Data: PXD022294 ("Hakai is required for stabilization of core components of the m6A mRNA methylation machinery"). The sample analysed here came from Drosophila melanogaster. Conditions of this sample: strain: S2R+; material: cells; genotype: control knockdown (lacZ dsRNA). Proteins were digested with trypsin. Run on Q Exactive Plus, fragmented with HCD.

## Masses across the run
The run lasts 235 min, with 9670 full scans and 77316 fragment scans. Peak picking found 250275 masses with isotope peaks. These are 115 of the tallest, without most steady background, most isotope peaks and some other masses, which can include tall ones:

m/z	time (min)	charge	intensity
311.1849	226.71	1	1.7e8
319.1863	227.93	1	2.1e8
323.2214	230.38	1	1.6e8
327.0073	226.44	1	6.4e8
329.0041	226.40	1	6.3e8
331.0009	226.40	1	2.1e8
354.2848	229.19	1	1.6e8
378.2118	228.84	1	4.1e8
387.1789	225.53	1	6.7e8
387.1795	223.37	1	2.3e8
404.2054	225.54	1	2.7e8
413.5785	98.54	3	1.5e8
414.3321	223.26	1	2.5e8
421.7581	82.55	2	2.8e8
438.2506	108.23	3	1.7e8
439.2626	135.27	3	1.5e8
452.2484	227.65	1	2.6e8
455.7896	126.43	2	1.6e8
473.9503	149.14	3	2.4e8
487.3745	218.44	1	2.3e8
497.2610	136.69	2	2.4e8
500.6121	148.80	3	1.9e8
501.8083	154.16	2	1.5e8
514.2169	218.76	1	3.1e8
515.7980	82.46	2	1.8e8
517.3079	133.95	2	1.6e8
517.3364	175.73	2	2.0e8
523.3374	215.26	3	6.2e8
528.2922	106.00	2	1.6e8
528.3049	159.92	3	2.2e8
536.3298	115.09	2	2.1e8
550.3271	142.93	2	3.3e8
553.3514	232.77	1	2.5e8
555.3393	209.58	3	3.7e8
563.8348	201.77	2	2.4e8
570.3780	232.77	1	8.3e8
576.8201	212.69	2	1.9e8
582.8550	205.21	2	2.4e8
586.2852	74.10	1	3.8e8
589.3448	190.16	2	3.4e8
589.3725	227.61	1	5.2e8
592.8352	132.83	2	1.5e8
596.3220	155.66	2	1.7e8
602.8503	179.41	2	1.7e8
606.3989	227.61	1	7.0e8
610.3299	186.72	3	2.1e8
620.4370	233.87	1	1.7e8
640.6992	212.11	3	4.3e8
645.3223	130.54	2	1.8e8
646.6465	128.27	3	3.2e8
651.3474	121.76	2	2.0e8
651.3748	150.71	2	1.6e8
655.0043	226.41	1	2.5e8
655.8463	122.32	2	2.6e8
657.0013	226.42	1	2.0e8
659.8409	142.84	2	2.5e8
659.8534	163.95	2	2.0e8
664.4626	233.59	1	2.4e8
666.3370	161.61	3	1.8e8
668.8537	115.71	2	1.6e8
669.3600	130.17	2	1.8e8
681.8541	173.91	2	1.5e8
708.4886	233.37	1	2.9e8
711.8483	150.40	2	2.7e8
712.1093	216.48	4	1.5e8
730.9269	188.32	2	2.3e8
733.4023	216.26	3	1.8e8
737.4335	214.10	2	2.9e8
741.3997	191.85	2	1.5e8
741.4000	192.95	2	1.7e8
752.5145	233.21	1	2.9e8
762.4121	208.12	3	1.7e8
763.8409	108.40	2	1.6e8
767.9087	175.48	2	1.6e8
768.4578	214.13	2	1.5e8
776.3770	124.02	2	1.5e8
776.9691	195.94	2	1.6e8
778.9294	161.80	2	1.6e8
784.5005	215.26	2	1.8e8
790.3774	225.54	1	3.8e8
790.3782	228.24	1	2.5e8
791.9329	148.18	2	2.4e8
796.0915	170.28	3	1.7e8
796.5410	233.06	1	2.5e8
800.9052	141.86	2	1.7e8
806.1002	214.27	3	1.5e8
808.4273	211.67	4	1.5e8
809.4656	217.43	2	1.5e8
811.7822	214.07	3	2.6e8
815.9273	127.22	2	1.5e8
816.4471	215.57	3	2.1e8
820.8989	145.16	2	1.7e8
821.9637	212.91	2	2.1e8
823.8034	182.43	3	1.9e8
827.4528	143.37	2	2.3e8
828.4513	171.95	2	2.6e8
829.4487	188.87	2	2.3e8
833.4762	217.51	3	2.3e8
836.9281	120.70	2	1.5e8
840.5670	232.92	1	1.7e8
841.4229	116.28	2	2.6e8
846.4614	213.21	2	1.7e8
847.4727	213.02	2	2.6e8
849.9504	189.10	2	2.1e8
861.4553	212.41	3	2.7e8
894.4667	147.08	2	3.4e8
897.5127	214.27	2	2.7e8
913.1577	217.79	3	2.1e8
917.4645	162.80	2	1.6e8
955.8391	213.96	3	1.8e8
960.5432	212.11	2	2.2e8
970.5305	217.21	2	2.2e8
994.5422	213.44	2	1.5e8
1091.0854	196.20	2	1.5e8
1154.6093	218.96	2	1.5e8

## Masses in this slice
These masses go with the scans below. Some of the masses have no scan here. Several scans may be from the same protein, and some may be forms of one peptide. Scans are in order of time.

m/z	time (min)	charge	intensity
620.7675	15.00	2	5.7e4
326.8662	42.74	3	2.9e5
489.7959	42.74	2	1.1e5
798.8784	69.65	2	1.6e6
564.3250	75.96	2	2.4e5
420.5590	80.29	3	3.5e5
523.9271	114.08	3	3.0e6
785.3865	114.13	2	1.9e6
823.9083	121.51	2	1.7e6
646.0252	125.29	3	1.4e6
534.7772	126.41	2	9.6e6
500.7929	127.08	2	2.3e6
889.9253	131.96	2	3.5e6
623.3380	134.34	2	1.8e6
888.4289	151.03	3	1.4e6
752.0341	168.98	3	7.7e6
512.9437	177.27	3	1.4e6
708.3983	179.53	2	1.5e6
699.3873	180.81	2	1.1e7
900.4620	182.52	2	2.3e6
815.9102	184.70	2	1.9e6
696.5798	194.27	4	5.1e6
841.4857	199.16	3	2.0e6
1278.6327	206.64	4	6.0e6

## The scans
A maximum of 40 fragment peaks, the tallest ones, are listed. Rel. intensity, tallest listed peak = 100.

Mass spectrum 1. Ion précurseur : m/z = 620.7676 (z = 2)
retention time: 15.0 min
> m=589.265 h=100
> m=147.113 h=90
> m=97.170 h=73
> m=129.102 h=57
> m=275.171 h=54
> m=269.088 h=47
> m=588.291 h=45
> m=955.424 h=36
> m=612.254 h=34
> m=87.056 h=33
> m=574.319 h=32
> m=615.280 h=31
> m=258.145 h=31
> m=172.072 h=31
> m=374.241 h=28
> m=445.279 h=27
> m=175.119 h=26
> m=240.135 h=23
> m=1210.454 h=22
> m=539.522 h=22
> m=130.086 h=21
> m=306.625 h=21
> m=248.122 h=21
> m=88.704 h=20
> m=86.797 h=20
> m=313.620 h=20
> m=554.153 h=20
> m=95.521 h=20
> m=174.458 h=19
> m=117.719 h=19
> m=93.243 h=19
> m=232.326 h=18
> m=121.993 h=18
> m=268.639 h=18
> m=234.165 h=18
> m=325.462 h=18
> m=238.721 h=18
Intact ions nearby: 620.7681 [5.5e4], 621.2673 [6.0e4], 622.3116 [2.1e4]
Sequence: GNNSM[Oxidation]M[Oxidation]EAVQK
Reliability: near certain, 99%
Fragment matches:
y1	147.113
y2	275.171
y3	374.241
y4	445.279
y5	574.319
y8	955.424
b2	172.072
y1-18	129.102
y1-17	130.086
y2-17	258.145
b3-17	269.088
p-17^2	612.254
immonium N	87.056

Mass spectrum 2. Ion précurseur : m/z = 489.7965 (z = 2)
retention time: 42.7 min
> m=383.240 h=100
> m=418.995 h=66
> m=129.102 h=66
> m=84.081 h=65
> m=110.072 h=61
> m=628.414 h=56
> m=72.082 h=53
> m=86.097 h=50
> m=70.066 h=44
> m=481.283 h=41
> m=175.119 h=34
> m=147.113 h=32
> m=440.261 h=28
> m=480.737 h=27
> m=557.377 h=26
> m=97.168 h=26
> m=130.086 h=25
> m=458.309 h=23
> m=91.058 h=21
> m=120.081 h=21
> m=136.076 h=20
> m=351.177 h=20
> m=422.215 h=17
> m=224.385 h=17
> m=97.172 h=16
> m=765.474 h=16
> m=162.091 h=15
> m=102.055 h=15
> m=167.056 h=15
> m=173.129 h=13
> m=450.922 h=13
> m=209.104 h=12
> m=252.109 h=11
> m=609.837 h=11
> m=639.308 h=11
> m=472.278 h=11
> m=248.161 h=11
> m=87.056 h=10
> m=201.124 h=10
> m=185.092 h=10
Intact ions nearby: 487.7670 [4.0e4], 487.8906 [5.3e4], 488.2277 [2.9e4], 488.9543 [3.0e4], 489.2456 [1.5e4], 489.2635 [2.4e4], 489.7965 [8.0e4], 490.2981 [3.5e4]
Sequence: VNHAVLVAR
Reliability: near certain, 99%
Fragment matches:
y1	175.119
y4	458.309
y5	557.377
y6	628.414
y7	765.474
y7^2	383.240
y8^2	440.261
b3	351.177
b4	422.215
p-17^2	481.283
internal-HA	209.104
internal-NH	252.109
immonium V	72.082
immonium L/I	86.097
immonium N	87.056
immonium H	110.072

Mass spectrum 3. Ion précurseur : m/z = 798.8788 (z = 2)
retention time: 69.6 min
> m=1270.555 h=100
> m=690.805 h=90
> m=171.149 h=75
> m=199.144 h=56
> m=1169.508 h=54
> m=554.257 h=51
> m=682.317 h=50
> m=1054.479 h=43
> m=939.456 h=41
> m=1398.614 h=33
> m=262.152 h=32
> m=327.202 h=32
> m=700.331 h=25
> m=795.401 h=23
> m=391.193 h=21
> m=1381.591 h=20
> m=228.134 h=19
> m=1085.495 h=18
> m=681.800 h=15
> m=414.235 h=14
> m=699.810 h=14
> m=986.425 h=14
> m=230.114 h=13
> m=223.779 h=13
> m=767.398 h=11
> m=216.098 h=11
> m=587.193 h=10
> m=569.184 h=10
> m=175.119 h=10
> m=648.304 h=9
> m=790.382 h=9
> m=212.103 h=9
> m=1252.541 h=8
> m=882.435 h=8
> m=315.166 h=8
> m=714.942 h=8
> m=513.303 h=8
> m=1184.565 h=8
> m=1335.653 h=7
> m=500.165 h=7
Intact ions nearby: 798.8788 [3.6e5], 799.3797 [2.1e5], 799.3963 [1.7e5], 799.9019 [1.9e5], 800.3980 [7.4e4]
Sequence: VVQTDDGSIQYESR
Reliability: near certain, 99%
Fragment matches:
y1	175.119
y2	262.152
y3	391.193
y4	554.257
y5	682.317
y6	795.401
y7	882.435
y8	939.456
y9	1054.479
y10	1169.508
y11	1270.555
y12	1398.614
y12^2	699.810
b2	199.144
b3	327.202
y11-18	1252.541
y12-17	1381.591
y12-18^2	690.805
a2	171.149
internal-QT-18	212.103
internal-VQ	228.134
internal-QT	230.114

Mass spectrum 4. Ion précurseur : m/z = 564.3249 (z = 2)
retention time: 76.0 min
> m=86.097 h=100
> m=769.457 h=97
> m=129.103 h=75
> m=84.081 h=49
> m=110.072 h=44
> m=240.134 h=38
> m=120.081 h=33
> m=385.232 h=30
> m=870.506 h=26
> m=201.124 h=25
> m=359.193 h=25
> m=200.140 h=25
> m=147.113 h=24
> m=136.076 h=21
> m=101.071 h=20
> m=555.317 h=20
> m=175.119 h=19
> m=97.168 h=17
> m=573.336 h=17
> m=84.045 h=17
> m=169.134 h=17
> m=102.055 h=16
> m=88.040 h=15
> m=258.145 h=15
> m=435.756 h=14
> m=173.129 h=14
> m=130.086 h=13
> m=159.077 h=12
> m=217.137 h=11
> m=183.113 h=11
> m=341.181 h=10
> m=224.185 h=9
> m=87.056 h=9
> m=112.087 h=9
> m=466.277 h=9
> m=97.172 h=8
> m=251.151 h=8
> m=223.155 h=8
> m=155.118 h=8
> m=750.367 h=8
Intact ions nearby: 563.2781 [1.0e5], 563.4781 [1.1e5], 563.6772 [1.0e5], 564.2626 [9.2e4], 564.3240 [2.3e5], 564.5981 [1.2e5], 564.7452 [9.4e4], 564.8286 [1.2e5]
Sequence: GTVTPVGVNGVK
Reliability: very likely, 90%
Fragment matches:
y1	147.113
y6	573.336
y8	769.457
y8^2	385.232
y9	870.506
y9^2	435.756
b2	159.077
b3	258.145
b4	359.193
b6	555.317
y1-18	129.103
y1-17	130.086
b3-18	240.134
b4-18	341.181
immonium K-17	84.081
immonium N	87.056

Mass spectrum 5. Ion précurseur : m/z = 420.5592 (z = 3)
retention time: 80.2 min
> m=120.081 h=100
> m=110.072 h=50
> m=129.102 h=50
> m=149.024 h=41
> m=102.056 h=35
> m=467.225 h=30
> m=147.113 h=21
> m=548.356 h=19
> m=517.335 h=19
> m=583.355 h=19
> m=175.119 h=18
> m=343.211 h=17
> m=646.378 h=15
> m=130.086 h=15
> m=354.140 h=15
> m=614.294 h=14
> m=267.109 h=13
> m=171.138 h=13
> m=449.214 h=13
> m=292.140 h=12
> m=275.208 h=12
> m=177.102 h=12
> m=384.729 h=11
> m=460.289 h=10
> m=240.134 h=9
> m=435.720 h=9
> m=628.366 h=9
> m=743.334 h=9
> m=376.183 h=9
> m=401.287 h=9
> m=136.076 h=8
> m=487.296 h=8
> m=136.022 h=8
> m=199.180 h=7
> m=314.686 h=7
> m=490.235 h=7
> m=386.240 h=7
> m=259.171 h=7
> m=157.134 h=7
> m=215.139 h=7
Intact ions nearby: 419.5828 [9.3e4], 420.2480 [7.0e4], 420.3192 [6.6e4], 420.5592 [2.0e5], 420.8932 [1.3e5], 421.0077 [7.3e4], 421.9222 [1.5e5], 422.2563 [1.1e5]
Sequence: HESLFELEKK
Reliability: near certain, 99%
Fragment matches:
y1	147.113
y2	275.208
y4	517.335
y4^2	259.171
y5	646.378
b2	267.109
b3	354.140
b4	467.225
b5	614.294
b6	743.334
y1-18	129.102
y1-17	130.086
y3-18	386.240
y5-18	628.366
y5-18^2	314.686
b4-18	449.214
immonium E	102.056
immonium H	110.072
immonium F	120.081

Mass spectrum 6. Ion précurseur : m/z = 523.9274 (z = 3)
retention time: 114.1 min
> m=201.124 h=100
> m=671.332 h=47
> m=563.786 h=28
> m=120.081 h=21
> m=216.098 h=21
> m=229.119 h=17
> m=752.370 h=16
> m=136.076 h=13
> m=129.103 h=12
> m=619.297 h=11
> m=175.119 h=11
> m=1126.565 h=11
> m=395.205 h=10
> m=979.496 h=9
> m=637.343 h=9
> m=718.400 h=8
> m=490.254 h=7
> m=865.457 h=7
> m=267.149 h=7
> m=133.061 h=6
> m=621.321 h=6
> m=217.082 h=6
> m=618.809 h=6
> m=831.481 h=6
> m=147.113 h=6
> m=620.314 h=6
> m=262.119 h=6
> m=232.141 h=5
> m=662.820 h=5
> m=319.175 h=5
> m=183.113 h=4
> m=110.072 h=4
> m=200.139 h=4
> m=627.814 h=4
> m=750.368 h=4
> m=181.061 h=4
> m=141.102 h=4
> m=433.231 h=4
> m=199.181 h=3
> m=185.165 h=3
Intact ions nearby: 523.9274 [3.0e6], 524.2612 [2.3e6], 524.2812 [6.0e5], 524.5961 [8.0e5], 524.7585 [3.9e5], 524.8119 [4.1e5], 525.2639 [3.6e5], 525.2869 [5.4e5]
Sequence: DLSQFNIDNKYGR
Reliability: near certain, 99%
Fragment matches:
y1	175.119
y2	232.141
y3	395.205
y5	637.343
y5^2	319.175
y6	752.370
y7	865.457
y7^2	433.231
y8	979.496
y8^2	490.254
y9	1126.565
y9^2	563.786
y10^2	627.814
y11^2	671.332
b2	229.119
y5-17	620.314
y10-18^2	618.809
y10-17^2	619.297
y11-17^2	662.820
a2	201.124
internal-SQ	216.098
internal-FN	262.119
immonium F	120.081
immonium Y	136.076

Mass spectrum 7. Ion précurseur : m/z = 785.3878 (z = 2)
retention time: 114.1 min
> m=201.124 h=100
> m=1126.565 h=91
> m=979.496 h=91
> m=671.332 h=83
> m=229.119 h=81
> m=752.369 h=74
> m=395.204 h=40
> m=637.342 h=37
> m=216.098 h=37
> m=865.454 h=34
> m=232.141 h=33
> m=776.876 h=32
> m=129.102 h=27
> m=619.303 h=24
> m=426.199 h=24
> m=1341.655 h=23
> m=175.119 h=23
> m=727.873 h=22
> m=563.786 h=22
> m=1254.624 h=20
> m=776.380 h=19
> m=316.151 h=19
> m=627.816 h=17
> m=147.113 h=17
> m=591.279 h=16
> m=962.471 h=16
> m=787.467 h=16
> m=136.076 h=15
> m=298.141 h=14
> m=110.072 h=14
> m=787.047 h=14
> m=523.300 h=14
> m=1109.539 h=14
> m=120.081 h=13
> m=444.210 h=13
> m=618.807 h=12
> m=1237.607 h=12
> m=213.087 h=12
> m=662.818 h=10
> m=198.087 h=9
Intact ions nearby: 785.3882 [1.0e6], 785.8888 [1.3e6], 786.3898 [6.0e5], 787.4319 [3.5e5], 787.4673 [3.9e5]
The same neutral mass as scan 6, in a different charge state and at about the same time. The peaks in common include scan 6's y5, y6, y7, y8, y9, y9^2, y10^2 and y11^2.
Sequence: DLSQFNIDNKYGR
Reliability: near certain, 99%
Fragment matches:
y1	175.119
y2	232.141
y3	395.204
y4	523.300
y5	637.342
y6	752.369
y7	865.454
y8	979.496
y9	1126.565
y9^2	563.786
y10	1254.624
y10^2	627.816
y11	1341.655
y11^2	671.332
y12^2	727.873
b2	229.119
b3	316.151
b4	444.210
b5	591.279
y8-17	962.471
y9-17	1109.539
y10-17	1237.607
y10-18^2	618.807
y10-17^2	619.303
y11-17^2	662.818
b3-18	298.141
b4-18	426.199
a2	201.124
p-18^2	776.380
p-17^2	776.876
internal-SQ-18	198.087
internal-SQ	216.098
immonium F	120.081
immonium Y	136.076

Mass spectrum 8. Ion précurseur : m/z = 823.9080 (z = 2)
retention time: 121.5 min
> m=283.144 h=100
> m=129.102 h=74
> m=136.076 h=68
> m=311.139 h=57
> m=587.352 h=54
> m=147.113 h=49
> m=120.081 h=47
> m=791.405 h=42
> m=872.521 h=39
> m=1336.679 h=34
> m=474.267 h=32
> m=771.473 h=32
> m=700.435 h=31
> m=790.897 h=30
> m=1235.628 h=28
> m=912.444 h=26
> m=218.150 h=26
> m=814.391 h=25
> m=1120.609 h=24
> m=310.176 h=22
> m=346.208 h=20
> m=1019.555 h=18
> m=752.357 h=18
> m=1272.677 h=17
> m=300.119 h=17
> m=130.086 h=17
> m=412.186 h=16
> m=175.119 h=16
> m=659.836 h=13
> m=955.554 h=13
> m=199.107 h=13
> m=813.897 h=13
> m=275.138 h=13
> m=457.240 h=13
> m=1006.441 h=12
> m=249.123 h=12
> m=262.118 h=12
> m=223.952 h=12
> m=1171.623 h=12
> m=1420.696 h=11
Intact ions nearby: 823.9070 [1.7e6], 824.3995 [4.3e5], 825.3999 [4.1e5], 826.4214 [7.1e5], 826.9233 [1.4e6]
Sequence: YFTDTM[Oxidation]TAIIQQAK
Reliability: near certain, 99%
Fragment matches:
y1	147.113
y2	218.150
y3	346.208
y4	474.267
y5	587.352
y6	700.435
y7	771.473
y8	872.521
y9	1019.555
y10	1120.609
y11	1235.628
y12	1336.679
b2	311.139
b3	412.186
y1-18	129.102
y1-17	130.086
y4-17	457.240
y9-64	955.554
y12-64	1272.677
y12-18^2	659.836
a2	283.144
internal-FT	249.123
immonium F	120.081
immonium Y	136.076

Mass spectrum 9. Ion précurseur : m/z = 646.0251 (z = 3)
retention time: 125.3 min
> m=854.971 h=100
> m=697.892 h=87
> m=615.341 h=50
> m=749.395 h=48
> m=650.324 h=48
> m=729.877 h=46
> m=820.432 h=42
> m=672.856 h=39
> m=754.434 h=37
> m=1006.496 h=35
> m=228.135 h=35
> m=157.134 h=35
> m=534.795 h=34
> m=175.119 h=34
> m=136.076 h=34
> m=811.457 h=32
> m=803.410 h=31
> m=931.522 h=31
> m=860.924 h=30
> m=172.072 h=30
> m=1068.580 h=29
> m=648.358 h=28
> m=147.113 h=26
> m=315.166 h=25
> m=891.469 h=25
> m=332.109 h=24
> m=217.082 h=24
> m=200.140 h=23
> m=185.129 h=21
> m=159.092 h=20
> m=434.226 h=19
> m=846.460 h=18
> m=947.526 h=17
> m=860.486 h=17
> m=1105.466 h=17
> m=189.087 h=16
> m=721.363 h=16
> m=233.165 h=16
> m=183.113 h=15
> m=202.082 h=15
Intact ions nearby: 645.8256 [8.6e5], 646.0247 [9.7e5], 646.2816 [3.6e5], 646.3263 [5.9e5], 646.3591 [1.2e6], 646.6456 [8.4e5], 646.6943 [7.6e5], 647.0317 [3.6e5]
Sequence: AGVSNLVNIHAQVTGQSIK
Reliability: near certain, 99%
Fragment matches:
y1	147.113
y8	860.486
y9	931.522
y10	1068.580
y10^2	534.795
y12^2	648.358
y13^2	697.892
y14^2	754.434
y15^2	811.457
y16^2	854.971
b3	228.135
b4	315.166
y6-18	615.341
y16-17^2	846.460
a3	200.140
internal-SN	202.082
Likely co-fragmented peptide: GNLDAAVAEFQR, 2+, precursor 645.83. Ions: b2 172.072, y1 175.119, y5 650.324, y6 749.395, y7 820.432, y8 891.469, y9 1006.496

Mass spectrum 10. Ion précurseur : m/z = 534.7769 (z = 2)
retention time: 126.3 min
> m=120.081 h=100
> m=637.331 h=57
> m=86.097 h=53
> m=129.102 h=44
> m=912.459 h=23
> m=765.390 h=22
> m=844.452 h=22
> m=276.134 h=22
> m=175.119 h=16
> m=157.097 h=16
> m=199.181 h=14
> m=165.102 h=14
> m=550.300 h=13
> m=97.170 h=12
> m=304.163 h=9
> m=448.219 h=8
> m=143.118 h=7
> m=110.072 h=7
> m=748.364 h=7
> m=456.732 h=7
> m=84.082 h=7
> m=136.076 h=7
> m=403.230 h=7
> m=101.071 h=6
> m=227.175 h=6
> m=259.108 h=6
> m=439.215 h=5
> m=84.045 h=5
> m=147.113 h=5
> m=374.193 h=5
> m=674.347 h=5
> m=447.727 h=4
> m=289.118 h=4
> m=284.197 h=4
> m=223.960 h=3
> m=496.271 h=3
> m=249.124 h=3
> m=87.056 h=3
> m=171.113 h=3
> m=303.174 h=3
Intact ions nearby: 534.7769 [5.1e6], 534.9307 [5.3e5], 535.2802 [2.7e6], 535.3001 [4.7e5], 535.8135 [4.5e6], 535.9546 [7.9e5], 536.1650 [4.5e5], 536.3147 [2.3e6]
Sequence: GVFQSFVER
Reliability: near certain, 99%
Fragment matches:
y1	175.119
y3	403.230
y4	550.300
y5	637.331
y7	912.459
y7^2	456.732
b2	157.097
b3	304.163
b7	765.390
y6-18^2	374.193
y7-18^2	447.727
y7-17^2	448.219
b7-17	748.364
a2	129.102
internal-FQ	276.134
immonium E-18	84.045
immonium Q	101.071
immonium F	120.081

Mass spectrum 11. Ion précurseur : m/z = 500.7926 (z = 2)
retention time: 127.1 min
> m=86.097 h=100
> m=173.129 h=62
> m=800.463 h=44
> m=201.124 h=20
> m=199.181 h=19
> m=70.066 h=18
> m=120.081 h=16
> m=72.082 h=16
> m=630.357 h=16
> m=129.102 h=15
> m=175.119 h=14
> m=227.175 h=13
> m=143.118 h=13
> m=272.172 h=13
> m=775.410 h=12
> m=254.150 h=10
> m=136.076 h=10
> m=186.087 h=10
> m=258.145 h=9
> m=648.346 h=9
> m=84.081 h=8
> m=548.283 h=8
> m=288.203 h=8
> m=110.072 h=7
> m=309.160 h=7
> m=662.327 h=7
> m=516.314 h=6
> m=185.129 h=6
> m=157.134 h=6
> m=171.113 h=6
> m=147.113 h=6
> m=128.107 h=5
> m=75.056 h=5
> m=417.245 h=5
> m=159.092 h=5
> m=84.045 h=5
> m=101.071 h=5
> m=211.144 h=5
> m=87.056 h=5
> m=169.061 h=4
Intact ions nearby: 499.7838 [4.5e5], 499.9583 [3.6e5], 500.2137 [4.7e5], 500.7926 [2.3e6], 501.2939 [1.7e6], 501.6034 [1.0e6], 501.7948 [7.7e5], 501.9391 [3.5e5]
Sequence: SLGLNVELR
Reliability: near certain, 99%
Fragment matches:
y1	175.119
y2	288.203
y3	417.245
y4	516.314
y5	630.357
y7	800.463
b2	201.124
b3	258.145
a2	173.129
internal-LG-28	143.118
internal-LG	171.113
immonium V	72.082
immonium E-18	84.045
immonium L/I	86.097
immonium N	87.056

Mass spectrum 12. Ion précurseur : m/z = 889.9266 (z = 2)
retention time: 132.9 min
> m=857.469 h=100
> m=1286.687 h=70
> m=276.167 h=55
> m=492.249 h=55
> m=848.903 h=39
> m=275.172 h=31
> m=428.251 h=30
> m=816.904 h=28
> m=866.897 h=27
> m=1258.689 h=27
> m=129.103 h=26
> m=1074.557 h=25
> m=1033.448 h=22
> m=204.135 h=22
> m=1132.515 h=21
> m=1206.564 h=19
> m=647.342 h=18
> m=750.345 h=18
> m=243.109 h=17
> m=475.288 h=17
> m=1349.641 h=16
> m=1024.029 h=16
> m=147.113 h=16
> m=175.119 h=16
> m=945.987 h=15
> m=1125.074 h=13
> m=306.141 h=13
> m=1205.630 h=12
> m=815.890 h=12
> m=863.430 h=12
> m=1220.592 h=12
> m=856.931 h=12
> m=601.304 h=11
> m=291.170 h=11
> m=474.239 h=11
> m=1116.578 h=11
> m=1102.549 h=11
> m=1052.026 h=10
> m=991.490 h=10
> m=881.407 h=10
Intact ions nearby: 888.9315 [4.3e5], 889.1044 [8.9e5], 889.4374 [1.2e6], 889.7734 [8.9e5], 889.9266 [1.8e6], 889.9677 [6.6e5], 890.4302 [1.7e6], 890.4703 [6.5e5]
Sequence: no confident match

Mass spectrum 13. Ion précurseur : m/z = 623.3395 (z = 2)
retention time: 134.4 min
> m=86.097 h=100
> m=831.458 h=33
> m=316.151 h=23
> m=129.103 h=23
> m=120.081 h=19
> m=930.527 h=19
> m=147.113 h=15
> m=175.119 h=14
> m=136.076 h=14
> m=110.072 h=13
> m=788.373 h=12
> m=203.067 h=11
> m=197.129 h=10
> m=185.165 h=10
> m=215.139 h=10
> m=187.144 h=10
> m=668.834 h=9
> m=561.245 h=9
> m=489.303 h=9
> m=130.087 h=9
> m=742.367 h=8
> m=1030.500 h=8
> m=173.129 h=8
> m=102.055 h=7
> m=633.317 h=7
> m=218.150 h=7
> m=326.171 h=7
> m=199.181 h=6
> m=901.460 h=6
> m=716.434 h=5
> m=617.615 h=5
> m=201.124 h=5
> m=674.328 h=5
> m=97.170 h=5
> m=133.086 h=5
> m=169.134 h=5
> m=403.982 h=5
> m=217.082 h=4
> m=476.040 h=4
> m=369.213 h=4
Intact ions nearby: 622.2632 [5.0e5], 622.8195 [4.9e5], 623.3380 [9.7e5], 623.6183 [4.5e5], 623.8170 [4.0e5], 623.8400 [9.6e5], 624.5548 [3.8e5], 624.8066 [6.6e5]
Sequence: none found
Part of the spectrum fits: LTELNLSAC[Nethylmaleimide]R, 2+, precursor 622.82. Ions: y1 175.119, b2 215.139, y4 561.245, y5 674.328, y6 788.373, y7 901.460, y8 1030.500

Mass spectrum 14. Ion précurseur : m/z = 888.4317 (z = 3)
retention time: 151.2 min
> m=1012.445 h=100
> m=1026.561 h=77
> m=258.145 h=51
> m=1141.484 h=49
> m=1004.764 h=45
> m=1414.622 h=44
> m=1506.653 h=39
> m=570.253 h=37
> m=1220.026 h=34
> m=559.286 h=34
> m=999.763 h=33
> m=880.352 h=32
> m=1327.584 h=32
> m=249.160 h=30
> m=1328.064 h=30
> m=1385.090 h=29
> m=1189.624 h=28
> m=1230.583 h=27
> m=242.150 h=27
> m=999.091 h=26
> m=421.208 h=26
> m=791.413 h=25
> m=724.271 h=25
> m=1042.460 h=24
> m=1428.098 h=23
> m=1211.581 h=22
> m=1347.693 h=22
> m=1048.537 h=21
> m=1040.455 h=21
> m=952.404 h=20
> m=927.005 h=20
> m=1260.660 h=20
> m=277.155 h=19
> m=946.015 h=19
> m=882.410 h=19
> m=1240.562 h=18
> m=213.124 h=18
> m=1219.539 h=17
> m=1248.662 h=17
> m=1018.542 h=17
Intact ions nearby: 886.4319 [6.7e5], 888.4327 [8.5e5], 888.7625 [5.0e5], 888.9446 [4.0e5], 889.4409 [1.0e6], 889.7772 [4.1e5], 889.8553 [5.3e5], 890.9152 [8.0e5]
Sequence: KHPDAVVETASLSSVEPC[Nethylmaleimide]DVYYK with an M+1 precursor
Reliability: very likely, 90%
Fragment matches:
y7	1012.445
y8	1141.484
y9	1240.562
y10	1327.584
y11	1414.622
b10	1048.537
b12	1248.662
b11-18^2	559.286
p-17^3	882.410

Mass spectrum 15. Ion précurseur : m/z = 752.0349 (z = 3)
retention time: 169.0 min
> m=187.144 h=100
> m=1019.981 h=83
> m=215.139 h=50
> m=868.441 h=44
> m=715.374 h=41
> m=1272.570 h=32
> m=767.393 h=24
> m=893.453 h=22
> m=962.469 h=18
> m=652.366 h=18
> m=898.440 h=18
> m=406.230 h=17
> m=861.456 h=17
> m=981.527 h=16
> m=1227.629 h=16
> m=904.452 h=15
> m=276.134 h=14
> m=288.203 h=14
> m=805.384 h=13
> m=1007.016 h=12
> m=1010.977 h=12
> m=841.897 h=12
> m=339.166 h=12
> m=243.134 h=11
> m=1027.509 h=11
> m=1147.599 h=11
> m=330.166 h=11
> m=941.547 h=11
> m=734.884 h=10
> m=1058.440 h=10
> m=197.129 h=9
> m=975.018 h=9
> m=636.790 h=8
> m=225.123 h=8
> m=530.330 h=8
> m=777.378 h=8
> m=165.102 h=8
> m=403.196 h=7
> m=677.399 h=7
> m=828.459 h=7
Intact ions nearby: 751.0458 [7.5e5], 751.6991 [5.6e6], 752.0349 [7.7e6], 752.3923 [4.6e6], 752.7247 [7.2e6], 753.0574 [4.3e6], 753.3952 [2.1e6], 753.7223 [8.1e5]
Sequence: TLDQLERDDGELTDFVSTAK with an M+1 precursor
Reliability: near certain, 99%
Fragment matches:
y4	406.230
y6	652.366
y7	767.393
y8	868.441
y9	981.527
y14^2	777.378
y15^2	841.897
y16^2	898.440
y17^2	962.469
y18^2	1019.981
b2	215.139
b3	330.166
b11	1272.570
b11^2	636.790
y18-18^2	1010.977
b2-18	197.129
a2	187.144
internal-LE-18	225.123
internal-LE	243.134

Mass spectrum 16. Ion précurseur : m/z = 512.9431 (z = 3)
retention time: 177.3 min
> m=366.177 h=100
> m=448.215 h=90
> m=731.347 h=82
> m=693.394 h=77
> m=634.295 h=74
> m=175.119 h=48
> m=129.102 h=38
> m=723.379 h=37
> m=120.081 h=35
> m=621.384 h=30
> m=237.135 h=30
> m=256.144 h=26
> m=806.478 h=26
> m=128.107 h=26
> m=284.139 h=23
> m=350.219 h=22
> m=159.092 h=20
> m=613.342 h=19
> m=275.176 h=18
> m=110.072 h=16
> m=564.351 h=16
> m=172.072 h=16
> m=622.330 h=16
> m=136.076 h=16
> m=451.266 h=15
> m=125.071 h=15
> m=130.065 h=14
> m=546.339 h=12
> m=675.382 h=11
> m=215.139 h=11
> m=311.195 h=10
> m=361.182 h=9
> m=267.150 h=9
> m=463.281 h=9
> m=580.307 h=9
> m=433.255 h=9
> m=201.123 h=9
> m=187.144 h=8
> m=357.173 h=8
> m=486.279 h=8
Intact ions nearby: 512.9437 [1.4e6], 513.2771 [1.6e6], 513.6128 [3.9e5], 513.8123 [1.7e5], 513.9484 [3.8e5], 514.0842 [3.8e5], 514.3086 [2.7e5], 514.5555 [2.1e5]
Sequence: VHITLELPWSADR
Reliability: near certain, 99%
Fragment matches:
y1	175.119
y3	361.182
y4	448.215
y5	634.295
y6	731.347
y6^2	366.177
b2	237.135
b3	350.219
b4	451.266
b5	564.351
b6	693.394
b7	806.478
y6-18^2	357.173
b4-18	433.255
b5-18	546.339
b6-18	675.382
internal-IT-28	187.144
internal-IT	215.139
internal-PW-28	256.144
internal-PW	284.139
immonium H	110.072
immonium W	159.092

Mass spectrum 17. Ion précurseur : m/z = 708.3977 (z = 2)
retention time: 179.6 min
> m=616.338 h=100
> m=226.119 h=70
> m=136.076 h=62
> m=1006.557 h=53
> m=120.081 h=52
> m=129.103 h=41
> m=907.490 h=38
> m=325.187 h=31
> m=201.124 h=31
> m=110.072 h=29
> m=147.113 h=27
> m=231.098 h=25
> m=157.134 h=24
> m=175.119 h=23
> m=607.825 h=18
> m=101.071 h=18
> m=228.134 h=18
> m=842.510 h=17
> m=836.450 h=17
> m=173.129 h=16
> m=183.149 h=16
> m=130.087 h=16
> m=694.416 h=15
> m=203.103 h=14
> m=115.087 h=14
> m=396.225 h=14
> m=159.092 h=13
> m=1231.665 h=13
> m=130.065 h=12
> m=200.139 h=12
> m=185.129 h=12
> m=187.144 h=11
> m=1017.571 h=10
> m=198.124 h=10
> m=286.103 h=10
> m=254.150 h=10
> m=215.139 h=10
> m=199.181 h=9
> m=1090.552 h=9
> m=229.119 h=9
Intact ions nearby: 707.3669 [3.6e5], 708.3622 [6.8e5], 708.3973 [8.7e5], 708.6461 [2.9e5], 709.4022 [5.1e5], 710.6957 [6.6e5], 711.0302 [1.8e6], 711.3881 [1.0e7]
Sequence: AIPQVALDLNFSK
Reliability: very likely, 90%
Fragment matches:
y1	147.113
y7	836.450
y8	907.490
y9	1006.557
y11	1231.665
y11^2	616.338
b2	185.129
y1-18	129.103
y1-17	130.087
y11-17^2	607.825
b10-18	1017.571
a2	157.134
internal-PQV	325.187
internal-PQVA	396.225
immonium Q	101.071
immonium F	120.081

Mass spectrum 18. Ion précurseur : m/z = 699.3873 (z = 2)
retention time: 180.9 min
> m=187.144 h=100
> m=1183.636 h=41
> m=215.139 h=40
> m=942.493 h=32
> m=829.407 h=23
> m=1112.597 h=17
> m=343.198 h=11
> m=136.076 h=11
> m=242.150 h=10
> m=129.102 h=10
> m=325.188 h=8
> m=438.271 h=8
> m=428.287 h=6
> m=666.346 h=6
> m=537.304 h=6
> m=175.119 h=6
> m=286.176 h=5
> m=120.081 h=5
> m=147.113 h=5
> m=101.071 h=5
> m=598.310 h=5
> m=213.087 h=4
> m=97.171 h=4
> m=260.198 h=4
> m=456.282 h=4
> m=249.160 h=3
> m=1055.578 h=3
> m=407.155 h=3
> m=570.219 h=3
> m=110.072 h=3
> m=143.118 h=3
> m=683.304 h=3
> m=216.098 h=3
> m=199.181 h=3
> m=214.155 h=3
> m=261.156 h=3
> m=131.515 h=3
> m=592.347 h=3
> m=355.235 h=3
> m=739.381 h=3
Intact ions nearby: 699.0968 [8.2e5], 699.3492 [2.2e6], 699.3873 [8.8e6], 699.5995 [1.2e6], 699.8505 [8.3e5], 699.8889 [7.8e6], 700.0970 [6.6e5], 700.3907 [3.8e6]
Sequence: TIAGIIYENYLK
Reliability: near certain, 99%
Fragment matches:
y1	147.113
y2	260.198
y4	537.304
y5	666.346
y6	829.407
y7	942.493
y8	1055.578
y9	1112.597
y10	1183.636
b2	215.139
b3	286.176
b4	343.198
b5	456.282
y1-18	129.102
b4-18	325.188
b5-18	438.271
a2	187.144
a5	428.287
internal-IAG	242.150
internal-IAGI	355.235
internal-YEN	407.155
internal-YENY	570.219
immonium Y	136.076

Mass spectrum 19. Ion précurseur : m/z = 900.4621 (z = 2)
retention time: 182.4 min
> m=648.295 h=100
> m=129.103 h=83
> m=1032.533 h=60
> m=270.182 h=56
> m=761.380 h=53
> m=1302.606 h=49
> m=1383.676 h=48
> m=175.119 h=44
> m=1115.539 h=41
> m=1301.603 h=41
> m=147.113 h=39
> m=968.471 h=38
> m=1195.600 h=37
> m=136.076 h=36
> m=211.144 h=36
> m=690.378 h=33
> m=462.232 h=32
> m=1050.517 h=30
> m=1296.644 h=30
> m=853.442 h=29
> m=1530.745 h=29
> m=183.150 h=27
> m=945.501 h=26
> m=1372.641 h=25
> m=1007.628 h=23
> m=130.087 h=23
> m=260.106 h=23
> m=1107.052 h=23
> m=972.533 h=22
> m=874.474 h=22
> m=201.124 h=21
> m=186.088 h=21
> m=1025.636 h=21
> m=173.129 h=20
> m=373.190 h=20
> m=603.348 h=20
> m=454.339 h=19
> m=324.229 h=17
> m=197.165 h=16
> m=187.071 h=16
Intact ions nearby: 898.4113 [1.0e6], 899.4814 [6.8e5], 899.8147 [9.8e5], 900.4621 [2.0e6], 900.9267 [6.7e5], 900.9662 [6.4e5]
Sequence: GVIFSTYSALIGESNNK
Reliability: near certain, 99%
Fragment matches:
y1	147.113
y4	462.232
y6	648.295
y7	761.380
y9	945.501
y10	1032.533
y11	1195.600
y12	1296.644
y13	1383.676
y14	1530.745
b3	270.182
y1-17	130.087
a2	129.103
internal-GE	187.071
immonium Y	136.076

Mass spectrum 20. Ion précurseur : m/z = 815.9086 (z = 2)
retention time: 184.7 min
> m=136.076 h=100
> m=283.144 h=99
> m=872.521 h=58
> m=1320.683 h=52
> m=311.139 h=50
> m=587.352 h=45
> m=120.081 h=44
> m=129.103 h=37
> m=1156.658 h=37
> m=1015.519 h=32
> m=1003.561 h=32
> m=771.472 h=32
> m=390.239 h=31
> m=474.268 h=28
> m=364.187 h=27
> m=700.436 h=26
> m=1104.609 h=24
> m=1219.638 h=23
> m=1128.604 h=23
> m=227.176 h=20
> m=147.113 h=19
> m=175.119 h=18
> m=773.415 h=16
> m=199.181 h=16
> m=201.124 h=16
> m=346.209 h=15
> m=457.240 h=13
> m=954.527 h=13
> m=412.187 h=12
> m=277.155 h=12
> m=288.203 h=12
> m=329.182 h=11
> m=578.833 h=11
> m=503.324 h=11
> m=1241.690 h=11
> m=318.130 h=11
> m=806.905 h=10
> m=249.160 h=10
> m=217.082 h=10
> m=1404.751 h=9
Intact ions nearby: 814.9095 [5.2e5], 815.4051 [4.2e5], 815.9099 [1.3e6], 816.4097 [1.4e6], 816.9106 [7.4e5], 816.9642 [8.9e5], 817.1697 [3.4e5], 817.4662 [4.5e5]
Compared with scan 8, this peptide measures about 16.00 Da lighter. Recurring here: scan 8's b3, y1, y3, y4, y5, y6, y7 and y8. Shifted by that mass: that scan's y9 to 1003.561, y10 to 1104.609, y11 to 1219.638, y12 to 1320.683.
Sequence: YFTDTMTAIIQQAK
Reliability: near certain, 99%
Fragment matches:
y1	147.113
y3	346.209
y4	474.268
y5	587.352
y6	700.436
y7	771.472
y8	872.521
y9	1003.561
y10	1104.609
y11	1219.638
y12	1320.683
b2	311.139
b3	412.187
y1-18	129.103
y2-17	201.124
y3-17	329.182
y4-17	457.240
a2	283.144
p-18^2	806.905
internal-II-28	199.181
internal-TD	217.082
internal-II	227.176
internal-TDT	318.130
immonium F	120.081
immonium Y	136.076

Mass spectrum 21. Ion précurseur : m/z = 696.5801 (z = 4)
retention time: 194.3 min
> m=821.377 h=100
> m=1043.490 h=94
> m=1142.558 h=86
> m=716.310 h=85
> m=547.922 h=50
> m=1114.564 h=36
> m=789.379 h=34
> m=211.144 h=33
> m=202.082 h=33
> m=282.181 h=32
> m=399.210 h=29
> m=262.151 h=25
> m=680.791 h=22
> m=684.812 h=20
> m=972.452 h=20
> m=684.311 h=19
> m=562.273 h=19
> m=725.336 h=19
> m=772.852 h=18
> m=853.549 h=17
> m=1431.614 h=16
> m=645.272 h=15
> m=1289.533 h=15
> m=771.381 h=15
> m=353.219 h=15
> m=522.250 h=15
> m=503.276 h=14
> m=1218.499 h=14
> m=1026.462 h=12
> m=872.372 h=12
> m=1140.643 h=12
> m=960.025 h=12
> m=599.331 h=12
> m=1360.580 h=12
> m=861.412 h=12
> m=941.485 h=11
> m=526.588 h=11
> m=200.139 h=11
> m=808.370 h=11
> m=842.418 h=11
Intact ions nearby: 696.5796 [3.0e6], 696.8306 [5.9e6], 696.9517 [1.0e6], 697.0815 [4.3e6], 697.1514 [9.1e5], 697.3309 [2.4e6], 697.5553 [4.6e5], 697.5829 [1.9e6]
Sequence: no reliable match

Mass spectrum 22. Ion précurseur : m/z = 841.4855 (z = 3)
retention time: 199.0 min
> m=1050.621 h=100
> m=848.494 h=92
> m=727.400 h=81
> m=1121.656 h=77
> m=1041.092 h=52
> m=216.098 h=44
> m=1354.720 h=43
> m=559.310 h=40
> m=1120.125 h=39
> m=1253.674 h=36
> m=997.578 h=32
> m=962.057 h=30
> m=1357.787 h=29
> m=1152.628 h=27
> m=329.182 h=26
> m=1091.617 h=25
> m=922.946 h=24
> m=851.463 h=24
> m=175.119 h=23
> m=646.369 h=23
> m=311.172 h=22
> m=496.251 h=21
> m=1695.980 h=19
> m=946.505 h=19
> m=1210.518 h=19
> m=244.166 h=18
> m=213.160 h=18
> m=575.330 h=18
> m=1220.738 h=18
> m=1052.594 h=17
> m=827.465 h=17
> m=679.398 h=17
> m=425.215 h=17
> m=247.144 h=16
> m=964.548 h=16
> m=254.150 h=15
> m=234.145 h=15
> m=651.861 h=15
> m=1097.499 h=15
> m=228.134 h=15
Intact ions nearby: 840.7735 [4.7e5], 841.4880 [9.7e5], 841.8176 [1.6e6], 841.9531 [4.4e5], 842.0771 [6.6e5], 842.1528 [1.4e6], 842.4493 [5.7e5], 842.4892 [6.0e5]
Sequence: LGLGTSANIPAAVHVAPLLPAPDISK
Reliability: near certain, 99%
Fragment matches:
y2	234.145
y5	559.310
y7	727.400
y10	1050.621
y11	1121.656
y12	1220.738
y13	1357.787
y13^2	679.398
y17	1695.980
y17^2	848.494
y19^2	962.057
y20^2	997.578
y21^2	1041.092
y22^2	1091.617
y23^2	1120.125
b9	827.465
b14^2	651.861
internal-NI	228.134
internal-GLGT	329.182
internal-PAAVHV	575.330

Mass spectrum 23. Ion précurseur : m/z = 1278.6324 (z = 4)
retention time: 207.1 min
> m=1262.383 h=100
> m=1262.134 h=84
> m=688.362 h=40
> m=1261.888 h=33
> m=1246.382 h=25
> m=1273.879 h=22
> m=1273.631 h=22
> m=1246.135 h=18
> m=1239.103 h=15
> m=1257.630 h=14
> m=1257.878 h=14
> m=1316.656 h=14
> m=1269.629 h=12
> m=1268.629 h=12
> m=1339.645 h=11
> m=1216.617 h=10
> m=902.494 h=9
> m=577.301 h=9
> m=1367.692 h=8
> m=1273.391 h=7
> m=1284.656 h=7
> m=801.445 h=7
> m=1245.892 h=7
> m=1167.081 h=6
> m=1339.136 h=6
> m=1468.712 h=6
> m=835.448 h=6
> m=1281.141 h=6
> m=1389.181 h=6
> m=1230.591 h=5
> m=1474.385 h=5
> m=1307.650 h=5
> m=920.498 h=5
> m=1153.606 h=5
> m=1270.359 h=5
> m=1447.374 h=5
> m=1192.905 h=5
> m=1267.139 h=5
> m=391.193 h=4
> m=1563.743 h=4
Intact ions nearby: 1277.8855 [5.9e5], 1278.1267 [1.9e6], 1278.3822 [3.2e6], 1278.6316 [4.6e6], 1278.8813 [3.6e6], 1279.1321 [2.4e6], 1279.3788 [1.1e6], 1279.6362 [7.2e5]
Sequence: unidentified

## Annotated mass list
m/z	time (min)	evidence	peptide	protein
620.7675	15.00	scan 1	GNNSM[Oxidation]M[Oxidation]EAVQK	sno
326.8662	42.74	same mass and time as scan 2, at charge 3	VNHAVLVAR	sno
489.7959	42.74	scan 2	VNHAVLVAR	sno
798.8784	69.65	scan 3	VVQTDDGSIQYESR	sno
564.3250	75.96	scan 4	GTVTPVGVNGVK	sno
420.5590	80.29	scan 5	HESLFELEKK	sno
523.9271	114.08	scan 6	DLSQFNIDNKYGR	sno
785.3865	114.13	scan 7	DLSQFNIDNKYGR	sno
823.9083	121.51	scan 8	YFTDTM[Oxidation]TAIIQQAK	sno
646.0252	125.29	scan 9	AGVSNLVNIHAQVTGQSIK	TrpRS-m
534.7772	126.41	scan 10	GVFQSFVER	sno
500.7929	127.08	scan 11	SLGLNVELR	Paics
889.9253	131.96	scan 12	unlabelled	-
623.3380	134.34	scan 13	unlabelled	-
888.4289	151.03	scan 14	KHPDAVVETASLSSVEPC[Nethylmaleimide]DVYYK with an M+1 precursor	sno
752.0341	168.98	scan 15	TLDQLERDDGELTDFVSTAK with an M+1 precursor	sno
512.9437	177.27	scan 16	VHITLELPWSADR	sno
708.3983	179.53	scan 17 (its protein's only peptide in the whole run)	AIPQVALDLNFSK	Fkbp39 (rests on one peptide)
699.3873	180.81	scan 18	TIAGIIYENYLK	sno
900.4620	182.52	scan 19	GVIFSTYSALIGESNNK	sno
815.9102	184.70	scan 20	YFTDTMTAIIQQAK	sno
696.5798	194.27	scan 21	unlabelled	-
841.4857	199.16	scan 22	LGLGTSANIPAAVHVAPLLPAPDISK	TrpRS-m
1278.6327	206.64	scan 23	unlabelled	-

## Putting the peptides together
- Scans 1, 2, 3, 4, 5, 6, 7, 8, 10, 14, 15, 16, 18, 19 and 20: 13 peptides of Protein strawberry notch (sno, A8JUV0). These scans cover residues 344-354, 445-467, 520-531, 585-601, 801-809, 830-858, 1082-1093, 1153-1166, 1217-1229, 1287-1299, 1381-1394 and 1525-1534 of its 1653 residues.
- Scans 9 and 22: 2 peptides of Tryptophan--tRNA ligase, mitochondrial (TrpRS-m, Q9VVL8). These scans cover residues 316-334 and 403-428 of its 665 residues.